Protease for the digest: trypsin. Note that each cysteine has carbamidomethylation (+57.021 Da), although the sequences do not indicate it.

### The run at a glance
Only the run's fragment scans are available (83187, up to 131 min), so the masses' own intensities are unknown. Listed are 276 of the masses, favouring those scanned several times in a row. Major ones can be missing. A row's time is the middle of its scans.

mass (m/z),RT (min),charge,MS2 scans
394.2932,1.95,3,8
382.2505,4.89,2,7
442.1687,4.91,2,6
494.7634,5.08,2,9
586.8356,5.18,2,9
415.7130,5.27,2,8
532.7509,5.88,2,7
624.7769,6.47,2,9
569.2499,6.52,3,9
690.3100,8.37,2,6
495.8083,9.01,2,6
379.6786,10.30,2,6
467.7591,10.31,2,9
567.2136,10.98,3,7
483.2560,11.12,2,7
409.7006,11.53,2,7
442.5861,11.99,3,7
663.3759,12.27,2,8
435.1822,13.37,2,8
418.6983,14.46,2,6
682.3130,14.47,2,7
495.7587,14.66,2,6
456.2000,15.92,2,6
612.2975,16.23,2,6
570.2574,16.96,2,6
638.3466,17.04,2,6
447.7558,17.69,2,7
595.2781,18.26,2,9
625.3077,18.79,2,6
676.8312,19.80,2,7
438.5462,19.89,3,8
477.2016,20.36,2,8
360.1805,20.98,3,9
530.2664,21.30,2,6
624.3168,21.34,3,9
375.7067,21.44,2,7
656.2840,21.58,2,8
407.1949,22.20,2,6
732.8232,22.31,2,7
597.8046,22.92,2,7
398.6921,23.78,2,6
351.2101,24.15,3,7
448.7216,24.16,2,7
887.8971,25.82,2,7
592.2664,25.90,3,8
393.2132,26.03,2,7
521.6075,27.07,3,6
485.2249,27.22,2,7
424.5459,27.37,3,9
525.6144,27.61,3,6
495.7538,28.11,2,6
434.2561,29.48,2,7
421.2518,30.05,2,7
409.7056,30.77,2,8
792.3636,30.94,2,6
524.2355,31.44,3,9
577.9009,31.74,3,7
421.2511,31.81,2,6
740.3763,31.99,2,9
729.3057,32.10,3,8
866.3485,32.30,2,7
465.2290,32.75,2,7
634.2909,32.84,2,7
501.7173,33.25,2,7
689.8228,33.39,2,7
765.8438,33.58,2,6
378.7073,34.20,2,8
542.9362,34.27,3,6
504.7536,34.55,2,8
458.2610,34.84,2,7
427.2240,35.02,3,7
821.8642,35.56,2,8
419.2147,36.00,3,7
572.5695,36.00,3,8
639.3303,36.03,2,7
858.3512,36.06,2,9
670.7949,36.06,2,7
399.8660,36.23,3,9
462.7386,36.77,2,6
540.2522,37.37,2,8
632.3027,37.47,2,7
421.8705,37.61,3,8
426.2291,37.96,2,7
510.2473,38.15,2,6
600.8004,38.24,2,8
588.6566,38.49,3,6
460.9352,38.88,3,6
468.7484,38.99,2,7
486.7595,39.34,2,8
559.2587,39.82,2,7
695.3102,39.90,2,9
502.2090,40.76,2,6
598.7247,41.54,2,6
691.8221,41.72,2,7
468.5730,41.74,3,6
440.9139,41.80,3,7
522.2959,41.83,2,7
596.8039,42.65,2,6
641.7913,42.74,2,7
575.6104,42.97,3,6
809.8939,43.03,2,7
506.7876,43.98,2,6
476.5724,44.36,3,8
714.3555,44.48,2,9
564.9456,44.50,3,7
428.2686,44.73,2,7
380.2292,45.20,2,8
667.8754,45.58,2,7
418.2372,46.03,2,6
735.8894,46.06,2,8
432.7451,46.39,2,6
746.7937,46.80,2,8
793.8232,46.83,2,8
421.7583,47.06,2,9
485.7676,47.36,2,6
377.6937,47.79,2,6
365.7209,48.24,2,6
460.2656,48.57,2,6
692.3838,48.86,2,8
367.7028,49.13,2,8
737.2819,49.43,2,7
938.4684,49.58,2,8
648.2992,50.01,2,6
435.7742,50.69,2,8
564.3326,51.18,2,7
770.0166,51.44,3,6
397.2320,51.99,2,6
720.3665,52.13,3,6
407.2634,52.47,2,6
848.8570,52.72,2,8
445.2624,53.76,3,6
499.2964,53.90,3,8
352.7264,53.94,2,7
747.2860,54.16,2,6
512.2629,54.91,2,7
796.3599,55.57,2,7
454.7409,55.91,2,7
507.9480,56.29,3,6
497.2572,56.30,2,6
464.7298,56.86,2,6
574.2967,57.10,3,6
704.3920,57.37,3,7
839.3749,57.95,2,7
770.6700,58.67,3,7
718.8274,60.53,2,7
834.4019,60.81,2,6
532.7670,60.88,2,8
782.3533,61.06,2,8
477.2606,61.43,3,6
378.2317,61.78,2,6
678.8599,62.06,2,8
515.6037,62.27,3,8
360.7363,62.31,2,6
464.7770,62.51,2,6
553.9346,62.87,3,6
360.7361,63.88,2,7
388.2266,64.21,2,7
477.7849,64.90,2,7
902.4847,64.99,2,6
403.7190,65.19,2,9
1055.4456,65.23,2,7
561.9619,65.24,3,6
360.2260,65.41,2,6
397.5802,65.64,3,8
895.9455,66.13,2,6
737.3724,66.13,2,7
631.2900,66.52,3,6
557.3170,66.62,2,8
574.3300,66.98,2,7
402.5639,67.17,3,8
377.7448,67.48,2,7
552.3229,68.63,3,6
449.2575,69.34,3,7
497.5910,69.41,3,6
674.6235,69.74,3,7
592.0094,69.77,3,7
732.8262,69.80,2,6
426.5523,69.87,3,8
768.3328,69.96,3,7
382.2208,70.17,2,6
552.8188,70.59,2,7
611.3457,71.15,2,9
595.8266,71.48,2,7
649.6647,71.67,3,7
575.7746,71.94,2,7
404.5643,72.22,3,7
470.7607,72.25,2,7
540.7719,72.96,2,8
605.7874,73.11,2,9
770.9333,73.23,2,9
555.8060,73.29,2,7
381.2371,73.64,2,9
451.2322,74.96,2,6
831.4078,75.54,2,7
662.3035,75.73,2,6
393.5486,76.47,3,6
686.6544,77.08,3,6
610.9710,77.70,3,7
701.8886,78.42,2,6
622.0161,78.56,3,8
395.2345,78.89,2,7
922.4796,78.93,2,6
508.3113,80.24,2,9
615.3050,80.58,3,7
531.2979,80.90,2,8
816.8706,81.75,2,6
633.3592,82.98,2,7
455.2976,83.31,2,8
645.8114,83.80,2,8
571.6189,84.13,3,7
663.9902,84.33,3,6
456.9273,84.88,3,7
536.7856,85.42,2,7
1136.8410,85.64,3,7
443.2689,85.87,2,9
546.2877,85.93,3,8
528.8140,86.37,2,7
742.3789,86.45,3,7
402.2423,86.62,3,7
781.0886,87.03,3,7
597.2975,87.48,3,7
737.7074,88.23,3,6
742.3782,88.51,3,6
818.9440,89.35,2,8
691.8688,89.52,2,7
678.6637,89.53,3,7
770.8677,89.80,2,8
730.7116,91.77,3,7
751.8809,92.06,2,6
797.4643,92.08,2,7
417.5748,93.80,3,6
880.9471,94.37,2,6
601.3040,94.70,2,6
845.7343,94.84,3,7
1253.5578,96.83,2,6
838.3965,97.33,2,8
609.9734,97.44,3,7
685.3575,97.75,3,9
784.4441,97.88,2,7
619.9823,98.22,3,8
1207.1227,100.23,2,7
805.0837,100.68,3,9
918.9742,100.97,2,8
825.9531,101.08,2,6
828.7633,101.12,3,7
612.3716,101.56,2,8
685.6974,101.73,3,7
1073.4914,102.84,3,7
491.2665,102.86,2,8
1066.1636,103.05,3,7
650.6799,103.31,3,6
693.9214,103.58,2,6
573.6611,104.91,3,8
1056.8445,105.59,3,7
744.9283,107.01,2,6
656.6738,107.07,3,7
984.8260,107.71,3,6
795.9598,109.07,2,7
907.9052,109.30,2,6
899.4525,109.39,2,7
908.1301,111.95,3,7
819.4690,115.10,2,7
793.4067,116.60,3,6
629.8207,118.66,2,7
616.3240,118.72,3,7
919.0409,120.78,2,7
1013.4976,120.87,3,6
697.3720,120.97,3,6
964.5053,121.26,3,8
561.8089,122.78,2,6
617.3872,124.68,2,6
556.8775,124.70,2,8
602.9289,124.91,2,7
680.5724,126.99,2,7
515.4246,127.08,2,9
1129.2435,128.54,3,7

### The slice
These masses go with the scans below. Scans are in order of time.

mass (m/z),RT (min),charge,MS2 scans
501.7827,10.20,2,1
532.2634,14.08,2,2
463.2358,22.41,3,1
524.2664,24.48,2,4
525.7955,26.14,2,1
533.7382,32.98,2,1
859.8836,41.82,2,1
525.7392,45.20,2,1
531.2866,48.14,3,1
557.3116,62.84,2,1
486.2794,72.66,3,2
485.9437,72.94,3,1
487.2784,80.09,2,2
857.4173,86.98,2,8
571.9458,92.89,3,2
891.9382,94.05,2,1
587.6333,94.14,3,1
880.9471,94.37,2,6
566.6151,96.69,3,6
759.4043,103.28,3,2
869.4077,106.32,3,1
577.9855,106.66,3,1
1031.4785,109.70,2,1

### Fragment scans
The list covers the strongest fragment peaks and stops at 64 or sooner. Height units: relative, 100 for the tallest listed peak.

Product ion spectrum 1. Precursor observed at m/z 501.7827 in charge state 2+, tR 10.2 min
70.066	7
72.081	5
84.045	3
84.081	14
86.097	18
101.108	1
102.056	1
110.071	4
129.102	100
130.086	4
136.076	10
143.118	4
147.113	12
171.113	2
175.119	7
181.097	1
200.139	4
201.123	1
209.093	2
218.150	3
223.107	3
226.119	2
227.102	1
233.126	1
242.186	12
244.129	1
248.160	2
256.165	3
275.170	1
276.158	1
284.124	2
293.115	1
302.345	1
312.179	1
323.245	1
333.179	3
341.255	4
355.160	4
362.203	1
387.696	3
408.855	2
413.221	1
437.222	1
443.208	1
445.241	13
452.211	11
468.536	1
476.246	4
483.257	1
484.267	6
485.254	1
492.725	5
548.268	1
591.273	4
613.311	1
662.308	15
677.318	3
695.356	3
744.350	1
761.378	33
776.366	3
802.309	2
Fragment assignments: imm(V) = 72.081, imm(K-NH3) = 84.081, imm(L/I) = 86.097, imm(K) = 101.108, y1-H2O = 129.102, y1-NH3 = 130.086, y1 = 147.113, y2-H2O = 200.139, y2-NH3 = 201.123, y2 = 218.150, b2 = 242.186, y3 = 275.170, b6-H2O++ = 312.179, b3-H2O = 323.245, b3 = 341.255, y4 = 362.203, y9++ = 445.241, y5 = 476.246, y6 = 591.273, y7 = 662.308, y8-NH3 = 744.350, y8 = 761.378
Proposed sequence: LKVADNSGAK (high, 99%)

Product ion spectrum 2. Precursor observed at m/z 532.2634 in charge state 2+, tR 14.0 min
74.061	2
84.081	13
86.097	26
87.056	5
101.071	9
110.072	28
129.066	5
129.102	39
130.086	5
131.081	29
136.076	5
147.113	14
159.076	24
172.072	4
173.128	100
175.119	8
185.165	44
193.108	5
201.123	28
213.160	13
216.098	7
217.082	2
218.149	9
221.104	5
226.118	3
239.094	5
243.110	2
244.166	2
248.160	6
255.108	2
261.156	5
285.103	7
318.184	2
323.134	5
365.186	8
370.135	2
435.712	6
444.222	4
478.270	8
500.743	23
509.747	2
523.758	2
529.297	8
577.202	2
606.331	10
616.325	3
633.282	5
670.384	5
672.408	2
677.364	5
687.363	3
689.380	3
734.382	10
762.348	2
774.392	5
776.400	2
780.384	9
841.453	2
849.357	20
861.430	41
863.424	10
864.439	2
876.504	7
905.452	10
Fragment assignments: imm(K-NH3) = 84.081, imm(L/I) = 86.097, imm(N) = 87.056, imm(Q) = 101.071, y1-H2O = 129.102, y1-NH3 = 130.086, a2 = 131.081, y1 = 147.113, b2 = 159.076, y2-NH3 = 201.123, b3 = 216.098, y2 = 218.149, internal-AGN = 243.110, y3 = 365.186, b5-NH3 = 370.135, y4 = 478.270, y5 = 606.331, y7-CH4SO = 670.384, y6 = 677.364, y7 = 734.382, y9-CH4SO = 841.453, y9 = 905.452
Proposed sequence: SAGNGAQLM[Oxidation]AK (high, 99%)

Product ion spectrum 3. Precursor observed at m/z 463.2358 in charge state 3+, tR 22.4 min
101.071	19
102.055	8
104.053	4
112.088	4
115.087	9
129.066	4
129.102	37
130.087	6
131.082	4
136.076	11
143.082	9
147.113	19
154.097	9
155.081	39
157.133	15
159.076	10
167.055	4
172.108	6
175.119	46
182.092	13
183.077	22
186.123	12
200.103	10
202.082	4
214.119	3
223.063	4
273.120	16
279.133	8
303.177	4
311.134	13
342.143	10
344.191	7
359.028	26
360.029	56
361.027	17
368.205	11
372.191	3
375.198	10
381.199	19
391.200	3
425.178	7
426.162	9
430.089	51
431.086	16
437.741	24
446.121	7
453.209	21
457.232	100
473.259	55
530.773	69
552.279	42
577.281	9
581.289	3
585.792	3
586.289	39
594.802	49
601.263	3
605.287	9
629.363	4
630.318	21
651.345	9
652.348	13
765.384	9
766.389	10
Fragment assignments: a1 = 101.071, imm(E) = 102.055, imm(R-NH3) = 112.088, a2 = 172.108, y1 = 175.119, b2-H2O = 182.092, b2-NH3 = 183.077, b2 = 200.103, b3-NH3 = 311.134, y6-H2O++ = 372.191, y3 = 375.198, y6++ = 381.199, b4-H2O = 425.178, b4-NH3 = 426.162, y7++ = 437.741, parent-H2O+++ = 457.232, y8++ = 473.259, y9++ = 530.773, y10-H2O++ = 585.792, y10-NH3++ = 586.289, y10++ = 594.802, y5 = 605.287, y11++ = 630.318, b7-NH3 = 766.389
Proposed sequence: QAQDAIRTEAER (high, 99%)

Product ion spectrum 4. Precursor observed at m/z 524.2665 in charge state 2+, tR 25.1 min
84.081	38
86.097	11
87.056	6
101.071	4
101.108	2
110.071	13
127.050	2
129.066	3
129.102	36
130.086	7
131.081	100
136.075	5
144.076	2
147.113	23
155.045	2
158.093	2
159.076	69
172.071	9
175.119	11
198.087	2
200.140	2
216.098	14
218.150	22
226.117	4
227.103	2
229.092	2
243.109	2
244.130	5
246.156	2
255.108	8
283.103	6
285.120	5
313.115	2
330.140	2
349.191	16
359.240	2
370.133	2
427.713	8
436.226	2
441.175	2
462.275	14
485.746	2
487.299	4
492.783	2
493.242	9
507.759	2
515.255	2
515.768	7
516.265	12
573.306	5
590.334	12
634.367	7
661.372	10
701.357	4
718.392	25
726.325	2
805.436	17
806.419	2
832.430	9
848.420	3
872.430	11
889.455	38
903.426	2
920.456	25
Against scan 2, this peptide measures about 15.99 Da lighter. Shared peaks include scan 2's b2, b3, y1 and y2. Moved by the same mass: that scan's y3 to 349.191, y4 to 462.275, y5 to 590.334, y6 to 661.372, y7 to 718.392.
Fragment assignments: imm(K-NH3) = 84.081, imm(L/I) = 86.097, imm(N) = 87.056, imm(Q) = 101.071, imm(K) = 101.108, internal-AG = 129.066, y1-H2O = 129.102, y1-NH3 = 130.086, a2 = 131.081, internal-GN-CO = 144.076, y1 = 147.113, b2 = 159.076, internal-GN = 172.071, b3-H2O = 198.087, y2-H2O = 200.140, b3 = 216.098, y2 = 218.150, internal-GNG = 229.092, internal-AGN = 243.109, b4-NH3 = 313.115, b4 = 330.140, y3 = 349.191, b5-NH3 = 370.133, b6-NH3 = 441.175, y4 = 462.275, y5-NH3 = 573.306, y5 = 590.334, y6 = 661.372, y7 = 718.392, y8 = 832.430, y9-NH3 = 872.430, y9 = 889.455
Proposed sequence: SAGNGAQLMAK (high, 99%)

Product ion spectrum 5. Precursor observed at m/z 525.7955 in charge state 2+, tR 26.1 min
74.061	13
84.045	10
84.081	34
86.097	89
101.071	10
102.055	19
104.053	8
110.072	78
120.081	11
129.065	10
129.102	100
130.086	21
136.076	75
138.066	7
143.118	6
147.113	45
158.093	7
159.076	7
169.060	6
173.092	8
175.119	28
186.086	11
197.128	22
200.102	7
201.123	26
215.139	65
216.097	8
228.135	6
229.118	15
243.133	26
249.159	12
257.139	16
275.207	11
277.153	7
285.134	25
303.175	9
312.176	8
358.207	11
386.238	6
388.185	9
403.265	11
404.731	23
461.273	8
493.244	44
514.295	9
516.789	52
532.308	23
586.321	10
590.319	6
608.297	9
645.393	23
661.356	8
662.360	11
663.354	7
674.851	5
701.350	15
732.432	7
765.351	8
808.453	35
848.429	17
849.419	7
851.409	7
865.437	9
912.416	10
Fragment assignments: imm(E-H2O) = 84.045, imm(K-NH3) = 84.081, imm(L/I) = 86.097, imm(Q) = 101.071, a1 = 102.055, y1-H2O = 129.102, y1-NH3 = 130.086, imm(Y) = 136.076, y1 = 147.113, a2 = 215.139, b2 = 243.133, internal-LY-CO = 249.159, y2 = 275.207, internal-LY = 277.153, y3-NH3 = 386.238, b3-H2O = 388.185, y3 = 403.265, y6++ = 404.731, y7++ = 461.273, y4-H2O = 514.295, parent-H2O++ = 516.789, y4 = 532.308, y5 = 645.393, y6 = 808.453
Proposed sequence: ELYLEQKK (high, 99%)

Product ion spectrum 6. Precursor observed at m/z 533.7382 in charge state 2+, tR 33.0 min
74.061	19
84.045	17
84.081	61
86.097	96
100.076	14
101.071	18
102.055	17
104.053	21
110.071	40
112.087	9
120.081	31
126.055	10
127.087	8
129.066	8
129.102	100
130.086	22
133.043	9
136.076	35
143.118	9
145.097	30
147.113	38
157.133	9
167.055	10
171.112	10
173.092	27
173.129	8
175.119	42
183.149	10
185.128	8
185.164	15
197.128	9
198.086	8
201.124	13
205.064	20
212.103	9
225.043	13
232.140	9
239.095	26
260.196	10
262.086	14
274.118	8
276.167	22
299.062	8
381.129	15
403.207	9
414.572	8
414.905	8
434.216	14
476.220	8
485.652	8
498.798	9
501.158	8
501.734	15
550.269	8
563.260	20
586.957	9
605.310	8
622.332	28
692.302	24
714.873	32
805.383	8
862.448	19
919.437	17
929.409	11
Fragment assignments: imm(E-H2O) = 84.045, imm(L/I) = 86.097, imm(Q) = 101.071, imm(E) = 102.055, imm(M) = 104.053, imm(R-NH3) = 112.087, y1 = 175.119, b3-CH4SO = 198.086, b2 = 205.064, b3 = 262.086, y3 = 434.216, parent-CH4SO++ = 501.734, y4 = 563.260, y5 = 692.302, y6 = 805.383, y8 = 919.437
Proposed sequence: M[Oxidation]GGLEEMQR (high, 99%)

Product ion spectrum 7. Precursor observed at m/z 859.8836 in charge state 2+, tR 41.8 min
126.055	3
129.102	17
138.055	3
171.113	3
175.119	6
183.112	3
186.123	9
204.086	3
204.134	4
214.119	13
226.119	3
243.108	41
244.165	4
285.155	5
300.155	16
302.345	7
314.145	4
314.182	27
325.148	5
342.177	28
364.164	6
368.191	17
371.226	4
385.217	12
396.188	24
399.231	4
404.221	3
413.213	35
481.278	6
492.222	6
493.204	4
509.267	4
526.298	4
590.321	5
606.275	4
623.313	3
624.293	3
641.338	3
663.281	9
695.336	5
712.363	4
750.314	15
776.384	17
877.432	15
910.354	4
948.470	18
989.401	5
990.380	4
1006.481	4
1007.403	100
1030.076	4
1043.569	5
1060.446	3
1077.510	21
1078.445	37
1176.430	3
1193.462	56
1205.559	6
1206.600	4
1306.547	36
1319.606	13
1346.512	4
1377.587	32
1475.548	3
Fragment assignments: y1-H2O = 129.102, internal-VA = 171.113, y2-H2O = 186.123, y2 = 204.134, internal-NV = 214.119, b3 = 243.108, internal-ANV = 285.155, internal-AID = 300.155, a4 = 314.182, b4-NH3 = 325.148, b4 = 342.177, y3 = 364.164, a5 = 385.217, b5-NH3 = 396.188, b5 = 413.213, y5 = 492.222, b6-NH3 = 509.267, b6 = 526.298, y6 = 606.275, b7-H2O = 623.313, b7-NH3 = 624.293, y7 = 663.281, b8-NH3 = 695.336, b8 = 712.363, y8 = 750.314, y9 = 910.354, y10-H2O = 989.401, y10-NH3 = 990.380, y10 = 1007.403, y11 = 1078.445, y12-NH3 = 1176.430, y12 = 1193.462, y13 = 1306.547, y14 = 1377.587
Proposed sequence: GANVAIDAPCSGNGACGK (high, 99%)

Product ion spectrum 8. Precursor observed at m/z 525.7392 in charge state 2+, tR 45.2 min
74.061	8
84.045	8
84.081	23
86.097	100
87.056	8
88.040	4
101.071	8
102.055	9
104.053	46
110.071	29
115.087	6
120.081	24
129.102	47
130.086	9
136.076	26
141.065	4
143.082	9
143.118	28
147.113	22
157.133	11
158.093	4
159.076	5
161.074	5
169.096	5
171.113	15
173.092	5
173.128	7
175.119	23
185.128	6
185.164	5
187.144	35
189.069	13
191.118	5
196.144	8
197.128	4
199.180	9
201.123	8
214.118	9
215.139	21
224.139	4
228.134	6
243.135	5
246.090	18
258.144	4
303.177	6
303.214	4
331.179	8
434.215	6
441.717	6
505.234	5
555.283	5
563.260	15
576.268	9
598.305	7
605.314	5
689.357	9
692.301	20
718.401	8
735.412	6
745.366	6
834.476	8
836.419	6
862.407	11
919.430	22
Against scan 6, the neutral mass is about 16.00 Da lighter. Recurring here: scan 6's y1, y3, y4, y5 and y8. Shifted by that mass: that scan's b2 to 189.069, b3 to 246.090.
Fragment assignments: imm(E-H2O) = 84.045, imm(L/I) = 86.097, imm(Q) = 101.071, imm(E) = 102.055, imm(M) = 104.053, y1-NH3 = 158.093, a2 = 161.074, y1 = 175.119, b2 = 189.069, internal-GGL = 228.134, b3 = 246.090, y2 = 303.177, y3 = 434.215, y4 = 563.260, y5 = 692.301, y7 = 862.407, y8 = 919.430
Proposed sequence: MGGLEEMQR (high, 99%)

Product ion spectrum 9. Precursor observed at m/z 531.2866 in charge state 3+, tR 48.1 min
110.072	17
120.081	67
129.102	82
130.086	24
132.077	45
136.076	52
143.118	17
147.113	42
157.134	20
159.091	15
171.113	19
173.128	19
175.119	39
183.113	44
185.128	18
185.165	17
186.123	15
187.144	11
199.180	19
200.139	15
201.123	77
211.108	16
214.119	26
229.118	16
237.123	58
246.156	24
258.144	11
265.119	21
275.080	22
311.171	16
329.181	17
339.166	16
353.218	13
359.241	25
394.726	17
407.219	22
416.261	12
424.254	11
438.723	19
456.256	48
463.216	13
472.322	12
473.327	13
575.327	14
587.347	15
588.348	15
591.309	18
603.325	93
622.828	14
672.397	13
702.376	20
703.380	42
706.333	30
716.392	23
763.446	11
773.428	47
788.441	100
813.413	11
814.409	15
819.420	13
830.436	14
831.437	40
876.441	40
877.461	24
Fragment assignments: imm(F) = 120.081, y1-H2O = 129.102, y1-NH3 = 130.086, y1 = 147.113, y8++ = 438.723, b4 = 456.256, y4 = 463.216, a5 = 575.327, y5 = 591.309, b5 = 603.325, b11++ = 622.828, y6 = 706.333, b7 = 773.428, y7 = 819.420, y8 = 876.441
Proposed sequence: RAVEFLGLDKDNSK (high, 99%)

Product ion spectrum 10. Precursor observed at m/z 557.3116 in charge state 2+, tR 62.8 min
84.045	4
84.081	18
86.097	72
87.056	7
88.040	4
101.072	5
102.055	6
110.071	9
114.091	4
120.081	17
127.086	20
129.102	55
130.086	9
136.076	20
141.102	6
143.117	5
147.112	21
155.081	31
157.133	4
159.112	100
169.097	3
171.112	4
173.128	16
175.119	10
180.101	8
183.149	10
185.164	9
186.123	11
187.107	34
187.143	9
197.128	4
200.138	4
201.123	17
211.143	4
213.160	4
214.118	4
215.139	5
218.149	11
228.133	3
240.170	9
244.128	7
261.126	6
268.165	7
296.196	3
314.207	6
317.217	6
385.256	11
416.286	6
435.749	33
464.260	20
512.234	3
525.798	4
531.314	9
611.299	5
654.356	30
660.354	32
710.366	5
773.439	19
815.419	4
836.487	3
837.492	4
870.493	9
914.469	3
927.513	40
Fragment assignments: imm(E-H2O) = 84.045, imm(K-NH3) = 84.081, imm(L/I) = 86.097, imm(D) = 88.040, imm(E) = 102.055, internal-GP-CO = 127.086, y1-H2O = 129.102, y1-NH3 = 130.086, internal-VA-CO = 143.117, y1 = 147.112, internal-GP = 155.081, a2 = 159.112, b2-H2O = 169.097, internal-VA = 171.112, internal-PI-CO = 183.149, b2 = 187.107, y2-H2O = 200.138, y2-NH3 = 201.123, internal-PI = 211.143, y2 = 218.149, b3 = 244.128, internal-GPI = 268.165, y3 = 317.217, y4 = 416.286, y8++ = 435.749, y9++ = 464.260, y5 = 531.314, y6 = 660.354, y7 = 773.439, y8 = 870.493, y9 = 927.513
Proposed sequence: SVGPIEDVVAK (high, 99%)

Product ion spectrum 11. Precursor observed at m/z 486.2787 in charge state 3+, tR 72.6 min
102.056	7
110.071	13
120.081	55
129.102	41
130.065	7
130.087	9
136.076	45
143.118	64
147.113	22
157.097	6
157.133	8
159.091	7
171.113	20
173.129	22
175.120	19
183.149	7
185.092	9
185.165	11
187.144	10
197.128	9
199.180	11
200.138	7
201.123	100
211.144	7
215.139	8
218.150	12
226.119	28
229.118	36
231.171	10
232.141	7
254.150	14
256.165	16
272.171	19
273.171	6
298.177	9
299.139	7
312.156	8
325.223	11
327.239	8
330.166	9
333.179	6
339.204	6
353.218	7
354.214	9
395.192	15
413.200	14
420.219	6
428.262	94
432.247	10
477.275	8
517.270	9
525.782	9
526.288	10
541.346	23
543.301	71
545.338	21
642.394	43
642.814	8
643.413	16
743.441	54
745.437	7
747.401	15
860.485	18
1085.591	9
Fragment assignments: imm(E) = 102.056, y1-H2O = 129.102, y1-NH3 = 130.087, a2 = 143.118, y1 = 147.113, b2 = 171.113, b3-H2O = 254.150, y4++ = 273.171, internal-TVP = 298.177, internal-PQI = 339.204, b4-H2O = 353.218, y9++ = 543.301, y4 = 545.338, y6 = 747.401, y7 = 860.485, y9 = 1085.591
Proposed sequence: GLTVPQISDLREK isolated at M+1 (high, 99%)

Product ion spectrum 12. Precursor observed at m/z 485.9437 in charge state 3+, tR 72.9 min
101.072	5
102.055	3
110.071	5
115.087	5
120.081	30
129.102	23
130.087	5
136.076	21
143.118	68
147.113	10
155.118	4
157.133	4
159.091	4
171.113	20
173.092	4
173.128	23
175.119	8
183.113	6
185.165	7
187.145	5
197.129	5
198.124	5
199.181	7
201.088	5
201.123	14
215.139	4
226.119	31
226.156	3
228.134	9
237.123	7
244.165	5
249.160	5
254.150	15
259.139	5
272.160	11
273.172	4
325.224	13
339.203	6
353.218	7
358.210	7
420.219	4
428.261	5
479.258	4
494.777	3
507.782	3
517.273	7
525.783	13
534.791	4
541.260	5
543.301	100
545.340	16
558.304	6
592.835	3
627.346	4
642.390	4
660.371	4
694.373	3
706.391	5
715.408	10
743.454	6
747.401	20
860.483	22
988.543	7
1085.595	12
Fragment assignments: imm(Q) = 101.072, imm(E) = 102.055, y1-H2O = 129.102, y1-NH3 = 130.087, a2 = 143.118, y1 = 147.113, b2 = 171.113, internal-TV-CO = 173.128, internal-TV-H2O = 183.113, internal-LT-CO = 187.145, internal-VP = 197.129, internal-PQ-CO = 198.124, internal-TV = 201.123, internal-LT = 215.139, internal-PQ = 226.119, a3 = 244.165, b3-H2O = 254.150, b3 = 272.160, y4++ = 273.172, internal-PQI = 339.203, b4-H2O = 353.218, y8++ = 494.777, y9-NH3++ = 534.791, internal-PQISD = 541.260, y9++ = 543.301, y4 = 545.340, y10++ = 592.835, y5 = 660.371, y6 = 747.401, y7 = 860.483, y8 = 988.543, y9 = 1085.595
Proposed sequence: GLTVPQISDLREK (high, 99%)

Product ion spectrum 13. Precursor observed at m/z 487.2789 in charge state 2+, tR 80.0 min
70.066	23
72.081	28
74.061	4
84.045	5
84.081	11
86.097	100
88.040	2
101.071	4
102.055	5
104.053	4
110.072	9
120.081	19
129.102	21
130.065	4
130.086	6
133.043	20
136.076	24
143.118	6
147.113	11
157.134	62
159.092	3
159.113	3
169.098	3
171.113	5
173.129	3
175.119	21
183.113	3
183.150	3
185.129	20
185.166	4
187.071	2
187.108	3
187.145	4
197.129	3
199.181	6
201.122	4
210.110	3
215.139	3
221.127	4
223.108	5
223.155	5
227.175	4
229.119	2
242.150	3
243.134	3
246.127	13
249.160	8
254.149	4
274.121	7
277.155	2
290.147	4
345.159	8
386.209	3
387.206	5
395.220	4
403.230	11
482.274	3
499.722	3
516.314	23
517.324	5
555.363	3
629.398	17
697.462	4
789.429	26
Fragment assignments: imm(L/I) = 86.097, imm(D) = 88.040, imm(C(cam)) = 133.043, a2 = 157.134, y1 = 175.119, b2 = 185.129, internal-LL-CO = 199.181, internal-ID-CO = 201.122, internal-LL = 227.175, internal-ID = 229.119, internal-IC-CO = 246.127, internal-IC = 274.121, y2 = 290.147, b3 = 345.159, internal-ICL = 387.206, y6++ = 395.220, y3 = 403.230, y4 = 516.314, y5 = 629.398, y6 = 789.429
Proposed sequence: AICLLIDR (high, 99%)

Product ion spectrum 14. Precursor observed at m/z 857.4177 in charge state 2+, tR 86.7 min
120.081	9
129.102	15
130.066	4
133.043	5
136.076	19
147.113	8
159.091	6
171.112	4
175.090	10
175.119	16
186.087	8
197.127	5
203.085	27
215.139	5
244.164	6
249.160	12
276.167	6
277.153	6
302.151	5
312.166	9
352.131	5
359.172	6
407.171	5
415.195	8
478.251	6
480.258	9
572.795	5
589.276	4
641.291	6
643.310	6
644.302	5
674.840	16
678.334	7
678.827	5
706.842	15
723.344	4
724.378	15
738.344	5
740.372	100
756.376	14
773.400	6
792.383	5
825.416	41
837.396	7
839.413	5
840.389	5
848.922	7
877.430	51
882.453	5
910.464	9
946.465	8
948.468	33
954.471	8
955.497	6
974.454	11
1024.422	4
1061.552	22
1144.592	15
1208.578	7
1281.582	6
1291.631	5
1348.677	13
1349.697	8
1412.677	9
Fragment assignments: imm(F) = 120.081, imm(Y) = 136.076, internal-AV = 171.112, a2 = 175.090, y1 = 175.119, b2 = 203.085, y2 = 276.167, b3 = 302.151, internal-GFM[Oxidation] = 352.131, b4 = 359.172, y4 = 480.258, b6-CH4SO = 589.276, y12-CH4SO++ = 674.840, y11++ = 678.334, y12++ = 706.842, y6-NH3 = 723.344, y13-CH4SO++ = 724.378, y6 = 740.372, y13++ = 756.376, b8-CH4SO = 773.400, parent-CH4SO++ = 825.416, b8 = 837.396, y7 = 877.430, b9-CH4SO = 910.464, a9 = 946.465, y8 = 948.468, b9 = 974.454, y9 = 1061.552, y10-CH4SO = 1144.592, y10 = 1208.578, y12-CH4SO = 1348.677, y12 = 1412.677
Proposed sequence: MAVGFM[Oxidation]LAHPYGFTR (high, 99%)

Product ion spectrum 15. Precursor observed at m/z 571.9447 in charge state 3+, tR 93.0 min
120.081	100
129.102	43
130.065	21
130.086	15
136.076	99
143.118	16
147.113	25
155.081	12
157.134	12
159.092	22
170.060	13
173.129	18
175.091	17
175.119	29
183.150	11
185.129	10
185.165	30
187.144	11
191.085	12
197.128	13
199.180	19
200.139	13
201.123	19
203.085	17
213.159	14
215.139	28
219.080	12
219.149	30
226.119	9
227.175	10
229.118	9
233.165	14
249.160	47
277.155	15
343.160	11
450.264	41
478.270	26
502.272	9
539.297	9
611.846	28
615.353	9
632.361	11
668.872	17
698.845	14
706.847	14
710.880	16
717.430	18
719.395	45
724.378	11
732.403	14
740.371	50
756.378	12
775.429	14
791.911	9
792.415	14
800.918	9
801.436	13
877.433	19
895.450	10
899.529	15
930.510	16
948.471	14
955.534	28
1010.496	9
Same neutral mass as scan 14, in a different charge state, but 6 min later. Recurring here: that scan's b2, y1, y6, y7, y8, y12++ and y13++.
Fragment assignments: imm(F) = 120.081, imm(Y) = 136.076, a2 = 175.091, y1 = 175.119, b2 = 203.085, y12++ = 706.847, y13-CH4SO++ = 724.378, y6 = 740.371, y13++ = 756.378, y7 = 877.433, y8 = 948.471
Proposed sequence: MAVGFM[Oxidation]LAHPYGFTR (fairly high, 95%)

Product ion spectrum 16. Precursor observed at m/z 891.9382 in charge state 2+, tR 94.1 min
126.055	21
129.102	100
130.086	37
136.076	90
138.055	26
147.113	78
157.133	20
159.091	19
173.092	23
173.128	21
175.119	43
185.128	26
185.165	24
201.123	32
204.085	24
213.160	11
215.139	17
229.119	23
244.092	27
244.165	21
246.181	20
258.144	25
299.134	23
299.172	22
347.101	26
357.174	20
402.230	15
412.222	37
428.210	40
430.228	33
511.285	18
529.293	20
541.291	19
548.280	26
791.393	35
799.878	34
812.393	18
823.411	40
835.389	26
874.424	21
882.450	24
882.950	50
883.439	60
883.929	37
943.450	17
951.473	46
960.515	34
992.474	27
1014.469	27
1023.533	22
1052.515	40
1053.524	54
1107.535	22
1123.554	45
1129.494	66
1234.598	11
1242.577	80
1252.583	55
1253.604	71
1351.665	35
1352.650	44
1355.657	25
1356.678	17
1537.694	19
Fragment assignments: y1-H2O = 129.102, y1-NH3 = 130.086, y1 = 147.113, a2 = 157.133, b2 = 185.128, y2 = 246.181, internal-ASV = 258.144, b3 = 299.172, b4 = 428.210, b5 = 541.291, b7 = 791.393, y15++ = 799.878, y16++ = 835.389, y10 = 992.474, y11 = 1129.494, y12 = 1242.577, y13 = 1355.657, b15 = 1537.694
Proposed sequence: LANELLDAMNNTGASVK plus a sodium ion in place of a proton (+21.982 Da), site not determined (fairly high, 90%)

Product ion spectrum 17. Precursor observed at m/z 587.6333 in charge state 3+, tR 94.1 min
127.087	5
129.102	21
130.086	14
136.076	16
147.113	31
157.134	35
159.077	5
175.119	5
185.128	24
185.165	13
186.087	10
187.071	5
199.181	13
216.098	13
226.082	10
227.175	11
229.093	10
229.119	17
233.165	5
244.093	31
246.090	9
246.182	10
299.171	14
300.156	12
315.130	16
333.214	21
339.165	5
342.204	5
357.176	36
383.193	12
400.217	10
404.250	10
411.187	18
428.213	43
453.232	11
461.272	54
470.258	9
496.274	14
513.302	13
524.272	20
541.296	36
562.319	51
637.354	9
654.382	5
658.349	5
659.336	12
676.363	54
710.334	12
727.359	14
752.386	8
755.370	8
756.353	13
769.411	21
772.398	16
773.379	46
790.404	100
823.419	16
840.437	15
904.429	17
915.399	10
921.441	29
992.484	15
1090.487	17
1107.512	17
Relative to scan 16, the neutral mass is about 21.98 Da lighter. Shared peaks include scan 16's b2, b3, b4, b5, y1, y2 and y10. Shifted by that mass: that scan's b7 to 769.411, y11 to 1107.512.
Fragment assignments: y1-H2O = 129.102, y1-NH3 = 130.086, y1 = 147.113, a2 = 157.134, internal-TG = 159.077, b2 = 185.128, internal-AN = 186.087, internal-DA = 187.071, internal-LL-CO = 199.181, internal-NT = 216.098, internal-NE-H2O = 226.082, internal-LL = 227.175, internal-NN = 229.093, internal-LD = 229.119, internal-NE = 244.093, internal-MN = 246.090, y2 = 246.182, b3 = 299.171, internal-LDA = 300.156, internal-ANE = 315.130, y3 = 333.214, internal-NEL-H2O = 339.165, internal-LLD = 342.204, internal-NEL = 357.176, a4 = 400.217, y4 = 404.250, b4-NH3 = 411.187, b4 = 428.213, y5 = 461.272, internal-NELL = 470.258, a5 = 513.302, b5-NH3 = 524.272, b5 = 541.296, y6 = 562.319, b6-NH3 = 637.354, b6 = 654.382, y7-H2O = 658.349, y7-NH3 = 659.336, y7 = 676.363, b7-NH3 = 752.386, b7 = 769.411, y8-H2O = 772.398, y8-NH3 = 773.379, y8 = 790.404, b8-NH3 = 823.419, y9 = 921.441, y10 = 992.484, y11-NH3 = 1090.487, y11 = 1107.512
Proposed sequence: LANELLDAMNNTGASVK (high, 99%)

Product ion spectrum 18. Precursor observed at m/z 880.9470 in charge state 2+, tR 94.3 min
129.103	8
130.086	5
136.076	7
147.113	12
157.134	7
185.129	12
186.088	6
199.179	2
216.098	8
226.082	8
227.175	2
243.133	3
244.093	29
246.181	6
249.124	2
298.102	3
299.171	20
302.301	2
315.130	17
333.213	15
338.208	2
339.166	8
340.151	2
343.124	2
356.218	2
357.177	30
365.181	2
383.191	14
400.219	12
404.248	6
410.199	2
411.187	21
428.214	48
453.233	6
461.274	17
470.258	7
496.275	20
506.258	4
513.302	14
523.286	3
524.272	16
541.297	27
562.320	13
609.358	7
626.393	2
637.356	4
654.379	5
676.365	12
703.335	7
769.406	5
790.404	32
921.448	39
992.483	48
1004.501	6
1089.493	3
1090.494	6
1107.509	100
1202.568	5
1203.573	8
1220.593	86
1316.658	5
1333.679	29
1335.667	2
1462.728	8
The same neutral mass as scan 17, in a different charge state and at about the same time. The peaks in common include that scan's y4, y5, y6, y7, y8, y9, y10 and y11.
Fragment assignments: y1-H2O = 129.103, y1-NH3 = 130.086, y1 = 147.113, a2 = 157.134, b2 = 185.129, internal-AN = 186.088, internal-LL-CO = 199.179, internal-NT = 216.098, internal-NE-H2O = 226.082, internal-LL = 227.175, internal-EL = 243.133, internal-NE = 244.093, y2 = 246.181, b3 = 299.171, internal-ANE = 315.130, y3 = 333.213, internal-ELL-H2O = 338.208, internal-NEL-H2O = 339.166, internal-ELL = 356.218, internal-NEL = 357.177, a4 = 400.219, y4 = 404.248, b4-H2O = 410.199, b4-NH3 = 411.187, b4 = 428.214, y5 = 461.274, internal-NELL = 470.258, a5 = 513.302, b5-H2O = 523.286, b5-NH3 = 524.272, b5 = 541.297, y6 = 562.320, b6-NH3 = 637.356, b6 = 654.379, y7 = 676.365, b7 = 769.406, y8 = 790.404, y9 = 921.448, y10 = 992.483, y11-H2O = 1089.493, y11 = 1107.509, y12-NH3 = 1203.573, y12 = 1220.593, y13-NH3 = 1316.658, y13 = 1333.679, y14 = 1462.728
Proposed sequence: LANELLDAMNNTGASVK (high, 99%)

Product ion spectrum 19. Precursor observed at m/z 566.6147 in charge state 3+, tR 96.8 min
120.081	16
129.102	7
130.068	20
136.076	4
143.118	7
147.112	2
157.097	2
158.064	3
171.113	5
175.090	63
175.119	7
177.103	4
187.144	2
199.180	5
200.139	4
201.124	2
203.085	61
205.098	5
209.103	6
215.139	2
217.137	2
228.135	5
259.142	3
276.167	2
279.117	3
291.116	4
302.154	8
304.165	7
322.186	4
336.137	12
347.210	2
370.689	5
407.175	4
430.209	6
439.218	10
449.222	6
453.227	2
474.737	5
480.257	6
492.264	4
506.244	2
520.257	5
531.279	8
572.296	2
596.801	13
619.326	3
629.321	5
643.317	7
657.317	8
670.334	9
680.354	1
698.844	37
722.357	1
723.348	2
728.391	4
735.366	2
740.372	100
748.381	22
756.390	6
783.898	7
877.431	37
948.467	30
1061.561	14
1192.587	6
Compared with scan 15, this peptide measures about 15.99 Da lighter. Shared peaks include scan 15's b2, y1, y6, y7 and y8. Moved by the same mass, divided by the ion's charge: scan 15's y12++ to 698.844, y13++ to 748.381.
Fragment assignments: imm(F) = 120.081, internal-VG-CO = 129.102, imm(Y) = 136.076, internal-AV-CO = 143.118, internal-VG = 157.097, internal-AV = 171.113, a2 = 175.090, y1 = 175.119, internal-GF-CO = 177.103, b2 = 203.085, internal-GF = 205.098, internal-AH = 209.103, internal-AVG = 228.135, y2-NH3 = 259.142, y2 = 276.167, internal-FM = 279.117, b3 = 302.154, internal-VGF = 304.165, internal-LAH = 322.186, internal-GFM = 336.137, y6++ = 370.689, y7-H2O++ = 430.209, y7++ = 439.218, internal-GFML = 449.222, internal-MLAH = 453.227, y8++ = 474.737, y4 = 480.257, b5 = 506.244, y9++ = 531.279, y10++ = 596.801, y5 = 643.317, y11++ = 670.334, y12++ = 698.844, y6-H2O = 722.357, y6-NH3 = 723.348, y6 = 740.372, y13++ = 748.381, y14++ = 783.898, y7 = 877.431, y8 = 948.467, y9 = 1061.561, y10 = 1192.587
Proposed sequence: MAVGFMLAHPYGFTR (high, 99%)

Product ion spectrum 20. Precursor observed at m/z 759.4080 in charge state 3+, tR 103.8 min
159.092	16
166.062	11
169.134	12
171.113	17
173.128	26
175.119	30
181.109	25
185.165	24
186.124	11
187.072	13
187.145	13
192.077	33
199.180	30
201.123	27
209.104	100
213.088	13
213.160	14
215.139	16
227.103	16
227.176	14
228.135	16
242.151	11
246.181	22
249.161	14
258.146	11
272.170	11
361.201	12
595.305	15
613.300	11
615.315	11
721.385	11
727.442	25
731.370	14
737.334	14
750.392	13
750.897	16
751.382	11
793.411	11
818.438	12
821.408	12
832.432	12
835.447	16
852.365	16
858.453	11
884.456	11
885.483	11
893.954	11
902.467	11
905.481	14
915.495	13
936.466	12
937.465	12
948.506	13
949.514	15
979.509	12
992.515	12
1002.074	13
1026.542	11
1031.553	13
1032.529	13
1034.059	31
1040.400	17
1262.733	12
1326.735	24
Fragment assignments: imm(W) = 159.092, y3++ = 181.109, b2 = 209.104, y2 = 246.181, y3 = 361.201, internal-PDWTI = 613.300, y7 = 727.442, b7 = 821.408, b17-NH3++ = 949.514, y18++ = 1034.059, y12-CH4SO = 1262.733, y12 = 1326.735
Proposed sequence: AHPDWTIKPEIM[Oxidation]IPLVGDVK isolated at M+1 (low, 50%); else none of these (low, 50%)

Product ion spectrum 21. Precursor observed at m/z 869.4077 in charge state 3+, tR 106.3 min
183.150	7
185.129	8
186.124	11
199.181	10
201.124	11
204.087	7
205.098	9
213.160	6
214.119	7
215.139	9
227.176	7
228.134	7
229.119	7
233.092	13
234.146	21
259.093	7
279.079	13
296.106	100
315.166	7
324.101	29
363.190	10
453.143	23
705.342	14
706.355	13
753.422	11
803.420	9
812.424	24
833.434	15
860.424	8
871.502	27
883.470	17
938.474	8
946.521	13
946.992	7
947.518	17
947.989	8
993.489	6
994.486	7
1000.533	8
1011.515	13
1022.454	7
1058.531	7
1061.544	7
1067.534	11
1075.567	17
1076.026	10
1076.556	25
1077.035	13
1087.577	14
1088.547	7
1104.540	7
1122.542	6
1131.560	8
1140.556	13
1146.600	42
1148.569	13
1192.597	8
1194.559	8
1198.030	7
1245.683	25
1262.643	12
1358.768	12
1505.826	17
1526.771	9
Fragment assignments: internal-DI-CO = 201.124, internal-LV = 213.160, internal-DI = 229.119, y2 = 234.146, internal-EE = 259.093, a2 = 296.106, b2 = 324.101, y3 = 363.190, b3 = 453.143, y6 = 705.342, y13++ = 753.422, y7 = 833.434, y16-NH3++ = 938.474, y8 = 946.521, y16++ = 946.992, y8 13C = 947.518, y17++ = 1011.515, y9-NH3 = 1058.531, y18-NH3++ = 1067.534, y9 = 1075.567, y18++ = 1076.026, y19-H2O++ = 1131.560, y19++ = 1140.556, y10 = 1146.600, y11 = 1245.683, y12 = 1358.768, y13 = 1505.826
Proposed sequence: CYEEEQCVFLVAELKNDIESK isolated at M+3 (high, 99%)

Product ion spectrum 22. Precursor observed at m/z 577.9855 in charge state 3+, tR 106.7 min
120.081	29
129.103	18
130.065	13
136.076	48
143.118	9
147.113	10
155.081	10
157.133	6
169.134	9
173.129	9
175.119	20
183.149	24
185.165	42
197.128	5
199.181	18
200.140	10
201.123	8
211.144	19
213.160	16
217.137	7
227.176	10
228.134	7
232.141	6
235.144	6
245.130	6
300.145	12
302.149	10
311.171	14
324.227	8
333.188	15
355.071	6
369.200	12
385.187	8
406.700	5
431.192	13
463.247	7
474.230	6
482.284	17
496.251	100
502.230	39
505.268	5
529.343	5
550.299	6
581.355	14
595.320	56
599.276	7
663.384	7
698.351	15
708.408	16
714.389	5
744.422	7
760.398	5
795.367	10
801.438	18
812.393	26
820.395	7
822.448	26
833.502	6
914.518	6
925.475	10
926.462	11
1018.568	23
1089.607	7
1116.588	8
Fragment assignments: imm(F) = 120.081, imm(Y) = 136.076, internal-PG = 155.081, internal-VP-CO = 169.134, y1 = 175.119, a2 = 185.165, internal-VP = 197.128, internal-NL-CO = 200.140, b2 = 213.160, internal-NL = 228.134, internal-PGF = 302.149, internal-PVN = 311.171, y3 = 333.188, internal-PGFE = 431.192, y4 = 496.251, internal-PGFEA = 502.230, y5 = 595.320, y6 = 708.408, b7 = 714.389, y14++ = 760.398, y7 = 822.448, y9 = 1018.568, y10 = 1089.607
Proposed sequence: LVPGFEAPVNLVYSAR (high, 99%)

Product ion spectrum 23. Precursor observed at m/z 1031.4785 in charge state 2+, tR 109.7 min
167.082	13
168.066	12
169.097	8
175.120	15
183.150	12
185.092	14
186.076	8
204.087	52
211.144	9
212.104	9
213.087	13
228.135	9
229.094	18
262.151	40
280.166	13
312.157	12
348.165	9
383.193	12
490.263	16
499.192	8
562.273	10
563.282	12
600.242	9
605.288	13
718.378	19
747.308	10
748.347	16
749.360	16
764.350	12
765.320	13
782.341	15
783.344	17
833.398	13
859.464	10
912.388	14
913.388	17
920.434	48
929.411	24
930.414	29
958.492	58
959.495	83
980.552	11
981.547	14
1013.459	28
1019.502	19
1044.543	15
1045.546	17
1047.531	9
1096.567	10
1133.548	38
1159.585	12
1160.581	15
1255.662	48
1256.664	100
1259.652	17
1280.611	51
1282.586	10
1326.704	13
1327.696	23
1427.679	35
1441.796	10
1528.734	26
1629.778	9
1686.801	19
Fragment assignments: y1 = 175.120, b3 = 229.094, y2 = 262.151, y4 = 490.263, y5 = 605.288, y6 = 718.378, b8-NH3 = 765.320, b8 = 782.341, y7 = 833.398, b9-NH3 = 912.388, y8 = 920.434, b9 = 929.411, y9 = 1019.502, y10 = 1133.548, y11 = 1280.611, y12 = 1427.679, y13 = 1528.734, y14 = 1629.778, y15 = 1686.801
Proposed sequence: GGNFGTTFFNVSDLDLDSR (high, 99%)

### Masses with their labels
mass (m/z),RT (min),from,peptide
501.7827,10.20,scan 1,LKVADNSGAK
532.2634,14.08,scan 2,SAGNGAQLM[Oxidation]AK
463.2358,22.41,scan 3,QAQDAIRTEAER
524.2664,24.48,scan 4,SAGNGAQLMAK
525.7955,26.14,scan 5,ELYLEQKK
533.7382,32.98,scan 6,M[Oxidation]GGLEEMQR
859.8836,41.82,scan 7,GANVAIDAPCSGNGACGK
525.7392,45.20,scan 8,MGGLEEMQR
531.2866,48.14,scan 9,RAVEFLGLDKDNSK
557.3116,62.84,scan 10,SVGPIEDVVAK
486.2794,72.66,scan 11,GLTVPQISDLREK isolated at M+1
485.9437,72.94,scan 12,GLTVPQISDLREK
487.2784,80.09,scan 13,AICLLIDR
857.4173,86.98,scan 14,MAVGFM[Oxidation]LAHPYGFTR
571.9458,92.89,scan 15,MAVGFM[Oxidation]LAHPYGFTR
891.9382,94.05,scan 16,LANELLDAMNNTGASVK with a sodium ion in place of a proton (+21.982 Da); the site is not settled
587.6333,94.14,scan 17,LANELLDAMNNTGASVK
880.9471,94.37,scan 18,LANELLDAMNNTGASVK
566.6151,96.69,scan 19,MAVGFMLAHPYGFTR
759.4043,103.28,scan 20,AHPDWTIKPEIM[Oxidation]IPLVGDVK isolated at M+1 (uncertain)
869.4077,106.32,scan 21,CYEEEQCVFLVAELKNDIESK isolated at M+3
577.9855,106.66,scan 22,LVPGFEAPVNLVYSAR
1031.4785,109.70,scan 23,GGNFGTTFFNVSDLDLDSR